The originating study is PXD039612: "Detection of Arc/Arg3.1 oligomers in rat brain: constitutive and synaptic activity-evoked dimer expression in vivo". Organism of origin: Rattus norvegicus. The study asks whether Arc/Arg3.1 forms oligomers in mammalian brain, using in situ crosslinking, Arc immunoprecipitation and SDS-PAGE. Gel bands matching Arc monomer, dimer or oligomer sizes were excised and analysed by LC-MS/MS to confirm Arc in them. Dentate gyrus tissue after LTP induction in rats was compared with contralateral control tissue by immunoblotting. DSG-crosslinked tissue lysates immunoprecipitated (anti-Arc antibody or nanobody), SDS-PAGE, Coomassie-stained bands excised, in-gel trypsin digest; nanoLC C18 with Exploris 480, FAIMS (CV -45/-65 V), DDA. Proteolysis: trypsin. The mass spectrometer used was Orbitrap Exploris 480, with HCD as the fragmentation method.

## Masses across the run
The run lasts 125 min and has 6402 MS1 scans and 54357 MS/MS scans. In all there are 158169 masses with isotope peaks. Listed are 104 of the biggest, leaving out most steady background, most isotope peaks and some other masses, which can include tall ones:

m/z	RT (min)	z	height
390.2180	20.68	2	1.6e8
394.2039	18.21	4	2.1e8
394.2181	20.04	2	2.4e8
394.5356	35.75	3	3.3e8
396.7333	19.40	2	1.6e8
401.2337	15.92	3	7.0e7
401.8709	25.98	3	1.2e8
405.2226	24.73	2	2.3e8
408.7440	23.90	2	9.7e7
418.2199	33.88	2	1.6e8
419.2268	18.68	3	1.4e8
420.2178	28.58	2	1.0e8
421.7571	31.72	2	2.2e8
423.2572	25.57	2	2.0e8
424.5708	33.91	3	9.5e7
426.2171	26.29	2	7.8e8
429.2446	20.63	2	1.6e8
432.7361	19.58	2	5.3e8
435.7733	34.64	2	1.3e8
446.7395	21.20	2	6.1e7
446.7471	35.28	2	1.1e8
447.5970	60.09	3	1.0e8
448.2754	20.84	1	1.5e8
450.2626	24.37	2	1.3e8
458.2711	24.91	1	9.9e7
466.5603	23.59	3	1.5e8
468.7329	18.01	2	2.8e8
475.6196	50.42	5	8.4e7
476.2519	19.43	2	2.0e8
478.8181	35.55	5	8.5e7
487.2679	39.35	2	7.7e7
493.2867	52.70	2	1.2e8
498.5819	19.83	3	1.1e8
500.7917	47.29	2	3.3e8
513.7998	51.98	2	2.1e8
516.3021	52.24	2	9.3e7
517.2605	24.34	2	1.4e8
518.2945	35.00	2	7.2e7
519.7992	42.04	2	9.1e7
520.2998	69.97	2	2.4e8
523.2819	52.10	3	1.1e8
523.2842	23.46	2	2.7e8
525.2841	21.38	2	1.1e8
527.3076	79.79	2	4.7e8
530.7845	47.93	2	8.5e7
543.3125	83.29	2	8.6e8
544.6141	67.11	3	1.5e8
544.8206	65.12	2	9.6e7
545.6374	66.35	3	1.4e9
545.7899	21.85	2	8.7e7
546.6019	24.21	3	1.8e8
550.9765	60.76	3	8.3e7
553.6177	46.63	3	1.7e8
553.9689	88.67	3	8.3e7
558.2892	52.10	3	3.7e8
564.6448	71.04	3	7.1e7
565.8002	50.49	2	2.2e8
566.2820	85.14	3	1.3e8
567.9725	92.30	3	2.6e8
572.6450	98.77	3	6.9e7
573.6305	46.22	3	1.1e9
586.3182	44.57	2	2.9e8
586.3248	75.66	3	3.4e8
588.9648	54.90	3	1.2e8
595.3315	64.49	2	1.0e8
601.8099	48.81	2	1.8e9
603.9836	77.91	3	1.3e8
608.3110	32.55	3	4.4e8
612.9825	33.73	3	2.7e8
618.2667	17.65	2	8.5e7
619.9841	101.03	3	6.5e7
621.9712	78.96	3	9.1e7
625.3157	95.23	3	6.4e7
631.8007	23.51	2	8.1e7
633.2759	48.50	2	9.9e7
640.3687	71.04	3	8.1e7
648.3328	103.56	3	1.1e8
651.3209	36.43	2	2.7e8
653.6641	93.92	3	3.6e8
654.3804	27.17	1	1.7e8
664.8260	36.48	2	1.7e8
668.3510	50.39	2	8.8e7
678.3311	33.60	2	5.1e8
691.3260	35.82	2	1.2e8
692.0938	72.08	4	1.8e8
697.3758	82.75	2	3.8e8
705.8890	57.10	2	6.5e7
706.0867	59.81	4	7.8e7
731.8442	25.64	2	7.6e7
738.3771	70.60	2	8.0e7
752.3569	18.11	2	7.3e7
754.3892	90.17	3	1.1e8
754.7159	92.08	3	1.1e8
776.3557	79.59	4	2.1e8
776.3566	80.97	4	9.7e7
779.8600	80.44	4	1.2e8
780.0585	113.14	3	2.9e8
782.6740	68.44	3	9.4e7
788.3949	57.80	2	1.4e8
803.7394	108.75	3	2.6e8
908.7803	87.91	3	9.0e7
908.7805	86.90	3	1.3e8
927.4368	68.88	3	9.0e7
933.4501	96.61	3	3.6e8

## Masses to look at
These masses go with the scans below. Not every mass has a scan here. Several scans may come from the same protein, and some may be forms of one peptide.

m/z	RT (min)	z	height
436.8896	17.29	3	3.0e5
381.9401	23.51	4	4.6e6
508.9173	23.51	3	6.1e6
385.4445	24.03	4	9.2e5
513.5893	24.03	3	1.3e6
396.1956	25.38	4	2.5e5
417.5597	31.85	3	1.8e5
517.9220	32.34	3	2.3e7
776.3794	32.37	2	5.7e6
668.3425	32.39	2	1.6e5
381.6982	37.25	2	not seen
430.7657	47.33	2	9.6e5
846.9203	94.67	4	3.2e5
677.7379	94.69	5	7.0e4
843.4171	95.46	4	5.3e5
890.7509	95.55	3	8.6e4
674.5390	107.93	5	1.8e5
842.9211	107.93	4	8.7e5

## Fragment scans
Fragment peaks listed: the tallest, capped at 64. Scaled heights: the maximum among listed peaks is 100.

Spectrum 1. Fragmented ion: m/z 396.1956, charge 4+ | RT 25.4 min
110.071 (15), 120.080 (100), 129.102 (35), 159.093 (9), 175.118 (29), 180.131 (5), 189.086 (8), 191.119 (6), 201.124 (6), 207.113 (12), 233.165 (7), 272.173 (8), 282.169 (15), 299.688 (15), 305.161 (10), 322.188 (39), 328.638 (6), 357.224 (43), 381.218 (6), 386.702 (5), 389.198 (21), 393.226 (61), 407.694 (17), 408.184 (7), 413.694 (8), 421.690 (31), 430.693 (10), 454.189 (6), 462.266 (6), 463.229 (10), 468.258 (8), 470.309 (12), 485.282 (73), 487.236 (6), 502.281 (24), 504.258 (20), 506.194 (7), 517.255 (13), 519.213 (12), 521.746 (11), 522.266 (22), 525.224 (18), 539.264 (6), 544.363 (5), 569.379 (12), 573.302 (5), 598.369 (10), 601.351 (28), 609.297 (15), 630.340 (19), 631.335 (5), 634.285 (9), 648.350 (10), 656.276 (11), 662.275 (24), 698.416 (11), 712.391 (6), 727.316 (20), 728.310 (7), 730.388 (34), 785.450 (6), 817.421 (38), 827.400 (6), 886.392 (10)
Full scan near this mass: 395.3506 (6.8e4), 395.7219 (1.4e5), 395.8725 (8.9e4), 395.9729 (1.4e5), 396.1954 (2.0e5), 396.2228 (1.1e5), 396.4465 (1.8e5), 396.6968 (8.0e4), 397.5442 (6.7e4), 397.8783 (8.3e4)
Best hit: [Carbamidomethyl]-VC[Carbamidomethyl]HAHPTLSEAFR (0.60) or VC[Carbamidomethyl]H[Carbamidomethyl]AHPTLSEAFR (0.15) or none of these (0.25)
Source protein: Dihydrolipoyl dehydrogenase, mitochondrial (Dld, Q6P6R2), if the peptide is right
Labelled peaks (best match): H immonium at 110.071, F immonium at 120.080, a1 at 129.102, y1 at 175.118, int(LS) at 201.124, y2-NH3 at 305.161, y2 at 322.188, y3 at 393.226, b7-H2O++ at 421.690, b7++ at 430.693, b3 at 454.189, b8++ at 487.236, y4-H2O at 504.258, int(C[Carbamidomethyl]HAH) at 506.194, b9-H2O++ at 521.746, y4 at 522.266, b4 at 525.224, y5 at 609.297, a5 at 634.285, b5 at 662.275

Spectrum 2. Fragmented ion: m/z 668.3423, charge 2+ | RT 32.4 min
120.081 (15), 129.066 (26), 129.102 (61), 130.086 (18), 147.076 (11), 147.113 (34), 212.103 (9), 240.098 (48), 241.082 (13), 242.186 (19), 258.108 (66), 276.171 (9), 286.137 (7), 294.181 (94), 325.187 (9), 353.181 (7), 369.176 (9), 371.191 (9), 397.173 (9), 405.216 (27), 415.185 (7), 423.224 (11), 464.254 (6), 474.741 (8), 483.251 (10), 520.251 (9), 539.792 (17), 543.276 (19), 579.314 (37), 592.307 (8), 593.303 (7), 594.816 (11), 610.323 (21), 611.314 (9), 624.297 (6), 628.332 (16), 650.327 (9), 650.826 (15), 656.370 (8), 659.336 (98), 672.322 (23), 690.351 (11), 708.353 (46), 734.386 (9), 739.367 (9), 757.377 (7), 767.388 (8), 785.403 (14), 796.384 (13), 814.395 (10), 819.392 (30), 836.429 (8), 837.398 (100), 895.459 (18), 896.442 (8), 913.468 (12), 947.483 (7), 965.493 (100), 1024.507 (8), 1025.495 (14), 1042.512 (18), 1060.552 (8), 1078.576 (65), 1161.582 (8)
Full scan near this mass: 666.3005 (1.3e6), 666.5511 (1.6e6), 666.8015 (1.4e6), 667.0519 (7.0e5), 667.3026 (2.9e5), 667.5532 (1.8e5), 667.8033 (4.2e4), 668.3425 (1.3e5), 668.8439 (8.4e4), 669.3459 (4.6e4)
Best hit: EQLKEEGVEFK (0.99)
Source protein: Dihydrolipoyl dehydrogenase, mitochondrial (Dld, Q6P6R2)
Labelled peaks: F immonium at 120.081, y1-H2O at 129.102, y1-NH3 at 130.086, y1 at 147.113, b2-H2O at 240.098, b2-NH3 at 241.082, int(LK) at 242.186, b2 at 258.108, y2-H2O at 276.171, y2 at 294.181, b3-H2O at 353.181, b3 at 371.191, y3-H2O at 405.216, int(EEGV) at 415.185, y3 at 423.224, y8-NH3++ at 474.741, y8++ at 483.251, y9++ at 539.792, y5 at 579.314, y10-H2O++ at 594.816, b5-H2O at 610.323, b5 at 628.332, precursor-H2O++ at 659.336, y6-H2O at 690.351, y6 at 708.353, b6-H2O at 739.367, b6 at 757.377, b7-H2O at 796.384, b7 at 814.395, y7-H2O at 819.392, y7 at 837.398, b8-H2O at 895.459, b8-NH3 at 896.442, b8 at 913.468, y8-H2O at 947.483, y8 at 965.493, b9 at 1042.512, y9 at 1078.576

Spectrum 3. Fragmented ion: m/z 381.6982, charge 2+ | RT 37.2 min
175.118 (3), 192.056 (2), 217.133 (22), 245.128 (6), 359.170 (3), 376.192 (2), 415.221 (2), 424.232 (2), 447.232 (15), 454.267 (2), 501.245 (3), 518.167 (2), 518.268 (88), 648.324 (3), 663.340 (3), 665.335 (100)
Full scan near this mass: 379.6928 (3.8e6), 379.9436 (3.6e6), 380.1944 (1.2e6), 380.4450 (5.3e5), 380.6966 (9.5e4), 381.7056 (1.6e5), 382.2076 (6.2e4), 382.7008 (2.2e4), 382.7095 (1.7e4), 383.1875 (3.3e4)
Best hit: PFAANSR (0.99)
Source protein: Dihydrolipoyl dehydrogenase, mitochondrial (Dld, Q6P6R2)
Labelled peaks: y1 at 175.118, a2 at 217.133, b2 at 245.128, y3-NH3 at 359.170, y3 at 376.192, y4 at 447.232, b5 at 501.245, y5 at 518.268, y6 at 665.335

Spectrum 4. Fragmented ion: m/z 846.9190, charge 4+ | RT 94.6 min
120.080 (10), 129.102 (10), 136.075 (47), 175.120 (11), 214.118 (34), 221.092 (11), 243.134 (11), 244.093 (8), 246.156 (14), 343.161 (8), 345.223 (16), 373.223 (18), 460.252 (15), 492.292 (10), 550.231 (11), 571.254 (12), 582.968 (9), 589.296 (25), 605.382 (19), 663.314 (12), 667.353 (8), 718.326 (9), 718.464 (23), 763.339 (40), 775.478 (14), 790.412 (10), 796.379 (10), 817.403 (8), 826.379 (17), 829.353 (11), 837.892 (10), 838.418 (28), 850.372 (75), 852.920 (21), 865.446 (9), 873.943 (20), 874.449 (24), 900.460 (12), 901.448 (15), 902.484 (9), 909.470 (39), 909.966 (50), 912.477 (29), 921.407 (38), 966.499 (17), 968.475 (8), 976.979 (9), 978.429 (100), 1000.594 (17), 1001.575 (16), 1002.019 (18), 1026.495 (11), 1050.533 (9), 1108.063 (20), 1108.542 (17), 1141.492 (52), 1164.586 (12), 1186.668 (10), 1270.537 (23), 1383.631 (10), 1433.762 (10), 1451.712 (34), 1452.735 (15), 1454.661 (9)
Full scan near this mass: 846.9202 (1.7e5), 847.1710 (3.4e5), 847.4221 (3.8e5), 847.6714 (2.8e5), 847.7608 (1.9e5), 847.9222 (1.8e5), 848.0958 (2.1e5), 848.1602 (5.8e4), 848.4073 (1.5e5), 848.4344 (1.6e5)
Best hit: ILGAHILGPGAGEM[Oxidation]VNEAALALEYGASC[Propionamide]EDVAR (0.90)
Source protein: Dihydrolipoyl dehydrogenase, mitochondrial (Dld, Q6P6R2)
Labelled peaks: Y immonium at 136.075, y1 at 175.120, int(VN) at 214.118, int(YG) at 221.092, int(LE) at 243.134, int(NE) at 244.093, y2 at 246.156, int(VNE) at 343.161, y3 at 345.223, y4 at 460.252, b5 at 492.292, y10++ at 571.254, y5 at 589.296, b6 at 605.382, b14++ at 667.353, b7 at 718.464, y6 at 763.339, b8 at 775.478, b17++ at 838.418, y7 at 850.372, b18-NH3++ at 865.446, b18++ at 873.943, b18++ M+1 at 874.449, b19-H2O++ at 900.460, b19++ at 909.470, b19++ M+1 at 909.966, y8 at 921.407, y9 at 978.429, b11 at 1000.594, y19++ at 1026.495, y10 at 1141.492, b13 at 1186.668, y11 at 1270.537, y12 at 1383.631, y13 at 1454.661

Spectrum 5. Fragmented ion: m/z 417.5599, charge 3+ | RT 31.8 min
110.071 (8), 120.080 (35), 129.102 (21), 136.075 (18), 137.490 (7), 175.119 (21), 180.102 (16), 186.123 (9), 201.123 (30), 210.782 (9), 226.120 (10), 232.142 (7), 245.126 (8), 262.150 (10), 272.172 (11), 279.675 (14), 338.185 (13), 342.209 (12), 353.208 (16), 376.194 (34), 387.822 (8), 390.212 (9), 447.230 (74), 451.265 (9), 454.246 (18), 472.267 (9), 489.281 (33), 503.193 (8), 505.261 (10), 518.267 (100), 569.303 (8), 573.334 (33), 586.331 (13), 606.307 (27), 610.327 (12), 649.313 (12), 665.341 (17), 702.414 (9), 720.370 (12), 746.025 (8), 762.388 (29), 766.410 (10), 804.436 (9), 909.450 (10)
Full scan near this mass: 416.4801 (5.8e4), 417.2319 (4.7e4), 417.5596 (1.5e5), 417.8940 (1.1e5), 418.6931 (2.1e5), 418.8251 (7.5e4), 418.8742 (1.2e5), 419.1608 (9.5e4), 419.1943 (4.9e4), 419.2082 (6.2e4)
Relative to scan 3, the neutral mass is about 488.28 Da heavier. Recurring here: scan 3's y1, y3, y4, y5 and y6.
Best hit: [Carbamidomethyl]-VGKFPFAANSR (0.65) or VGK[Carbamidomethyl]FPFAANSR (0.10) or none of these (0.25)
Source protein: Dihydrolipoyl dehydrogenase, mitochondrial (Dld, Q6P6R2), if the peptide is right
Labelled peaks (best match): F immonium at 120.080, a1 at 129.102, y1 at 175.119, a2 at 186.123, y2-NH3 at 245.126, y2 at 262.150, b3 at 342.209, y3 at 376.194, y4 at 447.230, b4 at 489.281, y5 at 518.267, b5-NH3 at 569.303, b5 at 586.331, y6 at 665.341, y7 at 762.388, b7 at 804.436, y8 at 909.450

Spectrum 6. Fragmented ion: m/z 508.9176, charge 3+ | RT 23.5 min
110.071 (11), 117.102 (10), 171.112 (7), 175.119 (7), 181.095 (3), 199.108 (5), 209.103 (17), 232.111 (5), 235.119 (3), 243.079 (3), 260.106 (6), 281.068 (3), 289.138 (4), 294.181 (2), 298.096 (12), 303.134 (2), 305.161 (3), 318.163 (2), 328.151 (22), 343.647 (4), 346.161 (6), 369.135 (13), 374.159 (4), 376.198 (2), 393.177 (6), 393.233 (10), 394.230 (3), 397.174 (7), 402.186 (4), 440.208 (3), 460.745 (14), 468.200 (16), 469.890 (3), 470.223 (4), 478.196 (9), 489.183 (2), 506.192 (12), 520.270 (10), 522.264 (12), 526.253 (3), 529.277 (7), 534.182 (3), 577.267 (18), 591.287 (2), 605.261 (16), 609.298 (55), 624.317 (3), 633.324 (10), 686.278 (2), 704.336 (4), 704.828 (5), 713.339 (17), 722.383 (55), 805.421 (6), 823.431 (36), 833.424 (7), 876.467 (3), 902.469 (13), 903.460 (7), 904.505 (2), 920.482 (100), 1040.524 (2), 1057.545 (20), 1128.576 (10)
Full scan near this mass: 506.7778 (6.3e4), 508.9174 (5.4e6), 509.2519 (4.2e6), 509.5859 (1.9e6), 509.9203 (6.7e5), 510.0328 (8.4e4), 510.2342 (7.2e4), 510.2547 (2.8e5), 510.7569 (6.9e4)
Best hit: VC[Carbamidomethyl]HAHPTLSEAFR (0.99)
Source protein: Dihydrolipoyl dehydrogenase, mitochondrial (Dld, Q6P6R2)
Labelled peaks: H immonium at 110.071, int(PT-CO) at 171.112, y1 at 175.119, int(PT) at 199.108, int(HA) at 209.103, a2 at 232.111, int(HP) at 235.119, b2 at 260.106, int(C[Carbamidomethyl]H) at 298.096, b5++ at 303.134, y2-NH3 at 305.161, int(HAH) at 346.161, int(C[Carbamidomethyl]HA) at 369.135, y3-NH3 at 376.198, b7-H2O++ at 393.177, b7++ at 402.186, a4 at 440.208, y8++ at 460.745, b4 at 468.200, int(C[Carbamidomethyl]HAH) at 506.192, y9-H2O++ at 520.270, y4 at 522.264, y9++ at 529.277, a5 at 577.267, y5-H2O at 591.287, b5 at 605.261, y5 at 609.298, y11-H2O++ at 624.317, y11++ at 633.324, y12-H2O++ at 704.336, y12-NH3++ at 704.828, y12++ at 713.339, y6 at 722.383, y7-H2O at 805.421, y7 at 823.431, y8-H2O at 902.469, y8-NH3 at 903.460, y8 at 920.482, y9-NH3 at 1040.524, y9 at 1057.545, y10 at 1128.576

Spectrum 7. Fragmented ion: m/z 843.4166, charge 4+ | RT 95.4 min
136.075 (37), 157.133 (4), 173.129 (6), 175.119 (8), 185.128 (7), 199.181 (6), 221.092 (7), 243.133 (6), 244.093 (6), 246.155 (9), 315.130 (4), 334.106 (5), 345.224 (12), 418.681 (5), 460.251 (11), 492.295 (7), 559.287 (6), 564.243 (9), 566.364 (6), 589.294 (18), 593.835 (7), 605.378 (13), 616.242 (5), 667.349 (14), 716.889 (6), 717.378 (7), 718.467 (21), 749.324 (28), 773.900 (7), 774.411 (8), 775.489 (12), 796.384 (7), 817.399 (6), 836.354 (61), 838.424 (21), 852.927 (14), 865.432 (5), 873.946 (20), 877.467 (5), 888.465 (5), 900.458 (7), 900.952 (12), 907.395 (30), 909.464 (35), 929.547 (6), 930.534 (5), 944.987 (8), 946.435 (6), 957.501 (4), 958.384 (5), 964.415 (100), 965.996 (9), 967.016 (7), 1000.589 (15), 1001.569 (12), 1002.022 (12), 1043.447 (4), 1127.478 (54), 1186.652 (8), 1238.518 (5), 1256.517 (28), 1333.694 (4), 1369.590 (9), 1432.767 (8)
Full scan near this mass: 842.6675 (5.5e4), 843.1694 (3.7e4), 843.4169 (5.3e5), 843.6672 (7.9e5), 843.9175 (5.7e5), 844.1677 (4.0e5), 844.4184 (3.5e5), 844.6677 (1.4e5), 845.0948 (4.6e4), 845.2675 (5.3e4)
Against scan 4, this peptide measures about 14.01 Da lighter. Recurring here: that scan's b17++, b18++, b19++, y1, y2, y3, y4 and y5. Moved by the same mass: that scan's y6 to 749.324, y7 to 836.354, y8 to 907.395, y9 to 964.415, y10 to 1127.478.
Best hit: ILGAHILGPGAGEM[Oxidation]VNEAALALEYGASC[Carbamidomethyl]EDVAR (0.99)
Source protein: Dihydrolipoyl dehydrogenase, mitochondrial (Dld, Q6P6R2)
Labelled peaks: Y immonium at 136.075, int(AL-CO) at 157.133, y1 at 175.119, int(AL) at 185.128, a2 at 199.181, int(YG) at 221.092, int(LE) at 243.133, int(NE) at 244.093, y2 at 246.155, int(NEA) at 315.130, int(GEM[Oxidation]) at 334.106, y3 at 345.224, y7++ at 418.681, y4 at 460.251, b5 at 492.295, y10++ at 564.243, y5 at 589.294, b13++ at 593.835, b6 at 605.378, b14++ at 667.349, b15++ at 716.889, b7 at 718.467, y6 at 749.324, b16++ at 773.900, b8 at 775.489, y7 at 836.354, b17++ at 838.424, b18-NH3++ at 865.432, b18++ at 873.946, b19-H2O++ at 900.458, b19-NH3++ at 900.952, y8 at 907.395, b19++ at 909.464, b10 at 929.547, b20-NH3++ at 957.501, y9 at 964.415, b20++ at 965.996, b11 at 1000.589, y10 at 1127.478, b13 at 1186.652, y11-H2O at 1238.518, y11 at 1256.517, b14 at 1333.694, y12 at 1369.590, b15 at 1432.767

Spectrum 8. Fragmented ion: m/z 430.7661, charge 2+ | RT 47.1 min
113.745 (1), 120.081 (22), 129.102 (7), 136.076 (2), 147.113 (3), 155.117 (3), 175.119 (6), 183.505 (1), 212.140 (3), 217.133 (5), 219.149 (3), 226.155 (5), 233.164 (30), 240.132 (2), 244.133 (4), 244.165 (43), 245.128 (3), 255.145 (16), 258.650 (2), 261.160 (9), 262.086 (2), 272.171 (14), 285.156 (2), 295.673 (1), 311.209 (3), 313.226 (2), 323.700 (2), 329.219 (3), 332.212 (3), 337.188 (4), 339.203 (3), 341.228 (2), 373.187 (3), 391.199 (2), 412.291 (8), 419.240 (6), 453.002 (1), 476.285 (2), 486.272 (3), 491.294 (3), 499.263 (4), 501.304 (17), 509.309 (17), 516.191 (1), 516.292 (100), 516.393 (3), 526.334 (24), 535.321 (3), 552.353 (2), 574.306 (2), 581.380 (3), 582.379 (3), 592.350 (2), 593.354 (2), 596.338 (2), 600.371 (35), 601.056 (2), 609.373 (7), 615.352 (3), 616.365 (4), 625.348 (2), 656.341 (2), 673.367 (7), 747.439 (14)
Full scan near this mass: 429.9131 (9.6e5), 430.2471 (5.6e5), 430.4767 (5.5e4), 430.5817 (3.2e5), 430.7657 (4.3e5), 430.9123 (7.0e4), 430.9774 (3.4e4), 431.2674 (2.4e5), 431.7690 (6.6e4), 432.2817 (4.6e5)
Best hit: LFVGSIPK (0.85) or none of these (0.15)
Source protein: Heterogeneous nuclear ribonucleoprotein Q (Syncrip, Q7TP47)
Labelled peaks: F immonium at 120.081, y1-H2O at 129.102, y1 at 147.113, y2-H2O at 226.155, a2 at 233.164, y2 at 244.165, b2 at 261.160, int(FVGS) at 391.199, b5-H2O at 486.272, y5 at 501.304, y6 at 600.371, y7 at 747.439
Another precursor seems to contribute: KLAVNM[Oxidation]VPFPR, 3+, precursor 429.91. Ions: y1 at 175.119, y2 at 272.171, b3 at 313.226, b4 at 412.291, y3 at 419.240, y4 at 516.292, b5 at 526.334, b6 at 673.367

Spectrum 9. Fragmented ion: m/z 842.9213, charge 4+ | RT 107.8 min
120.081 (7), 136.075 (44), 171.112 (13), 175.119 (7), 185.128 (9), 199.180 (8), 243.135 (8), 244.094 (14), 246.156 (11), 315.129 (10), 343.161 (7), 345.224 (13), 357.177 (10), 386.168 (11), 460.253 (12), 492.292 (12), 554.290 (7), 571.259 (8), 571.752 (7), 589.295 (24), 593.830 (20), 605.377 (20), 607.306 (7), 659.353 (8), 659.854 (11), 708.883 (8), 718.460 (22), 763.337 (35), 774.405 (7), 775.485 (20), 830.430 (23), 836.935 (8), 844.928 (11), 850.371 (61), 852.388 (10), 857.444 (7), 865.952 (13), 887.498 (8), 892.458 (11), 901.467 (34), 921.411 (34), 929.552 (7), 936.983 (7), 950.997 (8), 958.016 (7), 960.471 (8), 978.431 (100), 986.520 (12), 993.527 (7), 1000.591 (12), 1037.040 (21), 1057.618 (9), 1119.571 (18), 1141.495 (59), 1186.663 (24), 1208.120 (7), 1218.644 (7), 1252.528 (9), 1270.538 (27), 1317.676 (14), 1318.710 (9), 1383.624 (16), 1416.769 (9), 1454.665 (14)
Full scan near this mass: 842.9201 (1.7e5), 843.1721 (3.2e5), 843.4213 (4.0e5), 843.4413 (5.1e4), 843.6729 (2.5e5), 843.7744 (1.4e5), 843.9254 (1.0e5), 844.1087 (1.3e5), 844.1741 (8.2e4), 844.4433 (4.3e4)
Relative to scan 4, the neutral mass is about 15.99 Da lighter. The peaks in common include scan 4's y6, y7, y8, y9, y10, y11, y12 and y13. Moved by the same mass, divided by the ion's charge: that scan's b14++ to 659.353, b17++ to 830.430, b18++ to 865.952, b19++ to 901.467.
Best hit: ILGAHILGPGAGEMVNEAALALEYGASC[Propionamide]EDVAR (0.90)
Source protein: Dihydrolipoyl dehydrogenase, mitochondrial (Dld, Q6P6R2)
Labelled peaks: Y immonium at 136.075, int(LG) at 171.112, y1 at 175.119, int(AL) at 185.128, a2 at 199.180, int(LE) at 243.135, int(NE) at 244.094, y2 at 246.156, int(NEA) at 315.129, int(VNE) at 343.161, y3 at 345.224, int(NEAA) at 386.168, y4 at 460.253, b5 at 492.292, y5 at 589.295, b13++ at 593.830, b6 at 605.377, b14++ at 659.353, b14++ M+1 at 659.854, b15++ at 708.883, b7 at 718.460, y6 at 763.337, b8 at 775.485, b17++ at 830.430, y7 at 850.371, b18-NH3++ at 857.444, b18++ at 865.952, b19-H2O++ at 892.458, b19++ at 901.467, y8 at 921.411, b10 at 929.552, b20++ at 958.016, y9 at 978.431, b21++ at 993.527, b11 at 1000.591, b12 at 1057.618, y10 at 1141.495, b13 at 1186.663, y11-H2O at 1252.528, y11 at 1270.538, y12 at 1383.624, b15 at 1416.769, y13 at 1454.665

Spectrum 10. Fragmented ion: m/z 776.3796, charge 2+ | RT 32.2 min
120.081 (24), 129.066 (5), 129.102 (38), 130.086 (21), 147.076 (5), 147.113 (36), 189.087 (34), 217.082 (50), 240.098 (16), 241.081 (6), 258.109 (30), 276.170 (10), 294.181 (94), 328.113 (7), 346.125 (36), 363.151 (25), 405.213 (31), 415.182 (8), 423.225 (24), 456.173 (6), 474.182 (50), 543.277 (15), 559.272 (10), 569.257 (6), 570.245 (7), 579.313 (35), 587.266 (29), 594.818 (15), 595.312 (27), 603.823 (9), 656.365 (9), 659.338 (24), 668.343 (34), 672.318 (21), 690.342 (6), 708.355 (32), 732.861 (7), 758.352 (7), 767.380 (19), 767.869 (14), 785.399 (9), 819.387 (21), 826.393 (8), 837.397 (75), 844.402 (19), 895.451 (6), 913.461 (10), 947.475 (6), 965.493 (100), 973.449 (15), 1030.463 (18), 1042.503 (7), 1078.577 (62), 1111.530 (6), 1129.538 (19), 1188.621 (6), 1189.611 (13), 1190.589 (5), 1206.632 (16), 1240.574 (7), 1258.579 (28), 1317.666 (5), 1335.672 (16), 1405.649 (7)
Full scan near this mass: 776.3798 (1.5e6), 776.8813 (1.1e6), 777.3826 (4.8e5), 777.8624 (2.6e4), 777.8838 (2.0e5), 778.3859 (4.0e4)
Relative to scan 2, the neutral mass is about 216.07 Da heavier. The two peak together, so the shorter may have broken off the longer in the ion source. The peaks in common include that scan's y1, y2, y3, y5, y6, y7, y8 and y9. Moved by the same mass: scan 2's b2 to 474.182 (b4 here), b3 to 587.266 (b5 here), b5 to 844.402 (b7 here), b6 to 973.449 (b8 here), b7 to 1030.463 (b9 here).
Best hit: SEEQLKEEGVEFK (0.99)
Source protein: Dihydrolipoyl dehydrogenase, mitochondrial (Dld, Q6P6R2)
Labelled peaks: F immonium at 120.081, y1-H2O at 129.102, y1-NH3 at 130.086, y1 at 147.113, a2 at 189.087, b2 at 217.082, int(EQ-H2O) at 240.098, int(EQ) at 258.109, y2-H2O at 276.170, y2 at 294.181, b3-H2O at 328.113, b3 at 346.125, y3-H2O at 405.213, int(EEGV) at 415.182, y3 at 423.225, b4-H2O at 456.173, b4 at 474.182, a5 at 559.272, b5-H2O at 569.257, b5-NH3 at 570.245, y5 at 579.313, b5 at 587.266, y10-H2O++ at 594.818, y10-NH3++ at 595.312, y10++ at 603.823, y11-H2O++ at 659.338, y11++ at 668.343, y6-H2O at 690.342, y6 at 708.355, y12++ at 732.861, precursor-H2O++ at 767.380, precursor-NH3++ at 767.869, y7-H2O at 819.387, b7-H2O at 826.393, y7 at 837.397, b7 at 844.402, y8-H2O at 947.475, y8 at 965.493, b8 at 973.449, b9 at 1030.463, y9 at 1078.577, b10-H2O at 1111.530, b10 at 1129.538, y10-H2O at 1188.621, y10-NH3 at 1189.611, y10 at 1206.632, b11-H2O at 1240.574, b11 at 1258.579, y11-H2O at 1317.666, y11 at 1335.672, b12 at 1405.649

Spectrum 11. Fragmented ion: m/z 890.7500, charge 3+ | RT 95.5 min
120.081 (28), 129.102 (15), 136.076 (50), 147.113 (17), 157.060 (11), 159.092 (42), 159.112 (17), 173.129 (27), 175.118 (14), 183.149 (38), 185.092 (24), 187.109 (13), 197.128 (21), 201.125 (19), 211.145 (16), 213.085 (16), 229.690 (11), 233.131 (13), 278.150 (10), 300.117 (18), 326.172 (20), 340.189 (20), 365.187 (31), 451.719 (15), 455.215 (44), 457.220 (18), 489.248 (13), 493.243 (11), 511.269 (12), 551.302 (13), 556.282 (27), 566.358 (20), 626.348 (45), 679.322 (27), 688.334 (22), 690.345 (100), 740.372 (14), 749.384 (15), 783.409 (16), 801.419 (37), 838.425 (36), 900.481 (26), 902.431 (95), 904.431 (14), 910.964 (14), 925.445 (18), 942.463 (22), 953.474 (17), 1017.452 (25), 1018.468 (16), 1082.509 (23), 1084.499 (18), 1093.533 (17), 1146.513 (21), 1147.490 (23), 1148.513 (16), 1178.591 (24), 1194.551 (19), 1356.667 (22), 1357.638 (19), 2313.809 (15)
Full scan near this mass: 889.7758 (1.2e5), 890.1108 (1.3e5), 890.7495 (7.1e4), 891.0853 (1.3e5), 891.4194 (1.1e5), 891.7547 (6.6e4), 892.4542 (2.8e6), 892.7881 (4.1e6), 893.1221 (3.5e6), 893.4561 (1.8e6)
Best hit: VWGNVGTVEWADPIEDPDPEVM[Oxidation]AK (0.90)
Source protein: Heterogeneous nuclear ribonucleoprotein Q (Syncrip, Q7TP47)
Labelled peaks: y1-H2O at 129.102, y1 at 147.113, W immonium at 159.092, y2-NH3 at 201.125, int(DPI) at 326.172, int(PIE) at 340.189, y3 at 365.187, y8++ at 451.719, int(DPIE) at 455.215, b4 at 457.220, b5 at 556.282, y6-CH4SO at 626.348, y6 at 690.345, y8 at 902.431, b9-NH3 at 925.445, b9 at 942.463, y9 at 1017.452, y10-CH4SO at 1082.509, y10 at 1146.513

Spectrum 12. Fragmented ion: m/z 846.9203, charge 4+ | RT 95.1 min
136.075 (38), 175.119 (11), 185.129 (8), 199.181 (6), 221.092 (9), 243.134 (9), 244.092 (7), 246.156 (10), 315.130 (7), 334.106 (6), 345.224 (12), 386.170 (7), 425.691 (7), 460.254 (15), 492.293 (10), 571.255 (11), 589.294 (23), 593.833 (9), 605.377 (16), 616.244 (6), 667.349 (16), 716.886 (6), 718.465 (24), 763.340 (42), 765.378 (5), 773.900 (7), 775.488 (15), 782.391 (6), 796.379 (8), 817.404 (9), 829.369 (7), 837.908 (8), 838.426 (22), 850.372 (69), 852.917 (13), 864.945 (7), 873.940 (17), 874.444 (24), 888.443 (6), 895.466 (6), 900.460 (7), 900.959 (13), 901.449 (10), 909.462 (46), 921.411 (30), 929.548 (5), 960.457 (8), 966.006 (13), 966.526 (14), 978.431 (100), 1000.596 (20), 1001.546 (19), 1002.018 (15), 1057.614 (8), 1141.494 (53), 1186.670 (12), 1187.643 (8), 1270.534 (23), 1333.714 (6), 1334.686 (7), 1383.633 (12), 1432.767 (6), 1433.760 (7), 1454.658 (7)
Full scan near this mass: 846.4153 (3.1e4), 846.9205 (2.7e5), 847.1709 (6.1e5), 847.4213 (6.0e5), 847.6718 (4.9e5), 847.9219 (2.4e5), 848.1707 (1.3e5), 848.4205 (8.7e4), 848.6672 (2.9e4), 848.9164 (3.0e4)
The same precursor as scan 4. The peaks in common include scan 4's y7, y8, y9, y10, y10++, y11, y12 and y13.
Best hit: ILGAHILGPGAGEM[Oxidation]VNEAALALEYGASC[Propionamide]EDVAR (0.90)
Source protein: Dihydrolipoyl dehydrogenase, mitochondrial (Dld, Q6P6R2)
Labelled peaks: Y immonium at 136.075, y1 at 175.119, int(AL) at 185.129, a2 at 199.181, int(YG) at 221.092, int(LE) at 243.134, int(NE) at 244.092, y2 at 246.156, int(NEA) at 315.130, int(GEM[Oxidation]) at 334.106, y3 at 345.224, int(NEAA) at 386.170, y7++ at 425.691, y4 at 460.254, b5 at 492.293, y10++ at 571.255, y5 at 589.294, b13++ at 593.833, b6 at 605.377, b14++ at 667.349, b15++ at 716.886, b7 at 718.465, y6 at 763.340, b16++ at 773.900, b8 at 775.488, b17++ at 838.426, y7 at 850.372, b18-H2O++ at 864.945, b18++ at 873.940, b18++ M+1 at 874.444, b19-H2O++ at 900.460, b19-NH3++ at 900.959, b19++ at 909.462, y8 at 921.411, b10 at 929.548, b20++ at 966.006, y9 at 978.431, b11 at 1000.596, b12 at 1057.614, y10 at 1141.494, b13 at 1186.670, y11 at 1270.534, y12 at 1383.633, b15 at 1432.767, b15 M+1 at 1433.760, y13 at 1454.658

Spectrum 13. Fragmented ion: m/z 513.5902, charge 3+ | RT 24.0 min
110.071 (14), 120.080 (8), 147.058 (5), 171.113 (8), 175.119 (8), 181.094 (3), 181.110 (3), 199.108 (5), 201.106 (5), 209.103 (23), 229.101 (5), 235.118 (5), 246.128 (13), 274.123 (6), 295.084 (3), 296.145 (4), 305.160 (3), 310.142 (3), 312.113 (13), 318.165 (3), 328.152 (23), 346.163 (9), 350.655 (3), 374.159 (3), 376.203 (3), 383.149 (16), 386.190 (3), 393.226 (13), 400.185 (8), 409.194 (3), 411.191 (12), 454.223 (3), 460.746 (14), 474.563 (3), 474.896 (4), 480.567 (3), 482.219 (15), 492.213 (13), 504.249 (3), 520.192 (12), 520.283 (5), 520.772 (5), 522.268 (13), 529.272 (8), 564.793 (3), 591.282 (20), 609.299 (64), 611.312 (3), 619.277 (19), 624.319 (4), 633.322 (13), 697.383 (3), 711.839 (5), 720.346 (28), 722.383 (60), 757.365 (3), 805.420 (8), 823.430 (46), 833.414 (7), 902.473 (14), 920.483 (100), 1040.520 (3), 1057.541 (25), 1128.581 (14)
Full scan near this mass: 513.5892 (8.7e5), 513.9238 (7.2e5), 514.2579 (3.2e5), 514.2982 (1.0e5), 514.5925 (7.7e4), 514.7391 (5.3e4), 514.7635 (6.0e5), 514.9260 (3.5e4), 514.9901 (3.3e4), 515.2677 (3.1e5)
Relative to scan 6, this peptide measures about 14.02 Da heavier. Shared peaks include scan 6's y6, y7, y8, y8++, y9, y9++, y10 and y11++. Shifted by that mass, divided by the ion's charge: that scan's b2 to 274.123, b4 to 482.219, b5 to 619.277, b5++ to 310.142, b7++ to 409.194.
Best hit: VC[Propionamide]HAHPTLSEAFR (0.90)
Source protein: Dihydrolipoyl dehydrogenase, mitochondrial (Dld, Q6P6R2)
Labelled peaks: H immonium at 110.071, F immonium at 120.080, int(PT-CO) at 171.113, y1 at 175.119, int(HA-CO) at 181.110, int(PT) at 199.108, int(HA) at 209.103, int(HP) at 235.118, a2 at 246.128, b2 at 274.123, y5-H2O++ at 296.145, y2-NH3 at 305.160, b5++ at 310.142, int(C[Propionamide]H) at 312.113, int(HAH) at 346.163, int(C[Propionamide]HA) at 383.149, y3 at 393.226, b7-H2O++ at 400.185, b7++ at 409.194, a4 at 454.223, y8++ at 460.746, y12+++ at 480.567, b4 at 482.219, y4 at 522.268, y9++ at 529.272, y10++ at 564.793, y5-H2O at 591.282, y5 at 609.299, b5 at 619.277, y11-H2O++ at 624.319, y11++ at 633.322, y12-NH3++ at 711.839, y12++ at 720.346, y6 at 722.383, y7-H2O at 805.420, y7 at 823.430, y8-H2O at 902.473, y8 at 920.483, y9-NH3 at 1040.520, y9 at 1057.541, y10 at 1128.581

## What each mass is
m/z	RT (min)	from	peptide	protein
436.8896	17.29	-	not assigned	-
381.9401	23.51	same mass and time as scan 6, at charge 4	VC[Carbamidomethyl]HAHPTLSEAFR	Dld
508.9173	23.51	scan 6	VC[Carbamidomethyl]HAHPTLSEAFR	Dld
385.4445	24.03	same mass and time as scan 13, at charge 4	VC[Propionamide]HAHPTLSEAFR	Dld
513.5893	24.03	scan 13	VC[Propionamide]HAHPTLSEAFR	Dld
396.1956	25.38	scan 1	[Carbamidomethyl]-VC[Carbamidomethyl]HAHPTLSEAFR (uncertain)	Dld, if the peptide is right
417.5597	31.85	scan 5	[Carbamidomethyl]-VGKFPFAANSR (uncertain)	Dld, if the peptide is right
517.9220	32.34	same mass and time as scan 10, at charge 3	SEEQLKEEGVEFK	Dld
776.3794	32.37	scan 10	SEEQLKEEGVEFK	Dld
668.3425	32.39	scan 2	EQLKEEGVEFK	Dld
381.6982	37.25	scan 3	PFAANSR	Dld
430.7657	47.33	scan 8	LFVGSIPK	Syncrip
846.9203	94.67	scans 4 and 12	ILGAHILGPGAGEM[Oxidation]VNEAALALEYGASC[Propionamide]EDVAR	Dld
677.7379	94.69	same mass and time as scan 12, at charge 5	ILGAHILGPGAGEM[Oxidation]VNEAALALEYGASC[Propionamide]EDVAR	Dld
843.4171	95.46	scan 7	ILGAHILGPGAGEM[Oxidation]VNEAALALEYGASC[Carbamidomethyl]EDVAR	Dld
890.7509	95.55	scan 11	VWGNVGTVEWADPIEDPDPEVM[Oxidation]AK	Syncrip
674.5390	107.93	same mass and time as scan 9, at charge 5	ILGAHILGPGAGEMVNEAALALEYGASC[Propionamide]EDVAR	Dld
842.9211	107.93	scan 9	ILGAHILGPGAGEMVNEAALALEYGASC[Propionamide]EDVAR	Dld

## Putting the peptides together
- Scans 2, 3, 4, 6, 7, 9, 10, 12 and 13: 5 peptides of Dihydrolipoyl dehydrogenase, mitochondrial (Dld, Q6P6R2). These scans cover residues 405-417, 422-428 and 450-495 of its 509 residues. Scans 1 and 5 may belong here too.
- Scans 8 and 11: 2 peptides of Heterogeneous nuclear ribonucleoprotein Q (Syncrip, Q7TP47). These scans cover residues 155-162 and 223-246 of its 533 residues.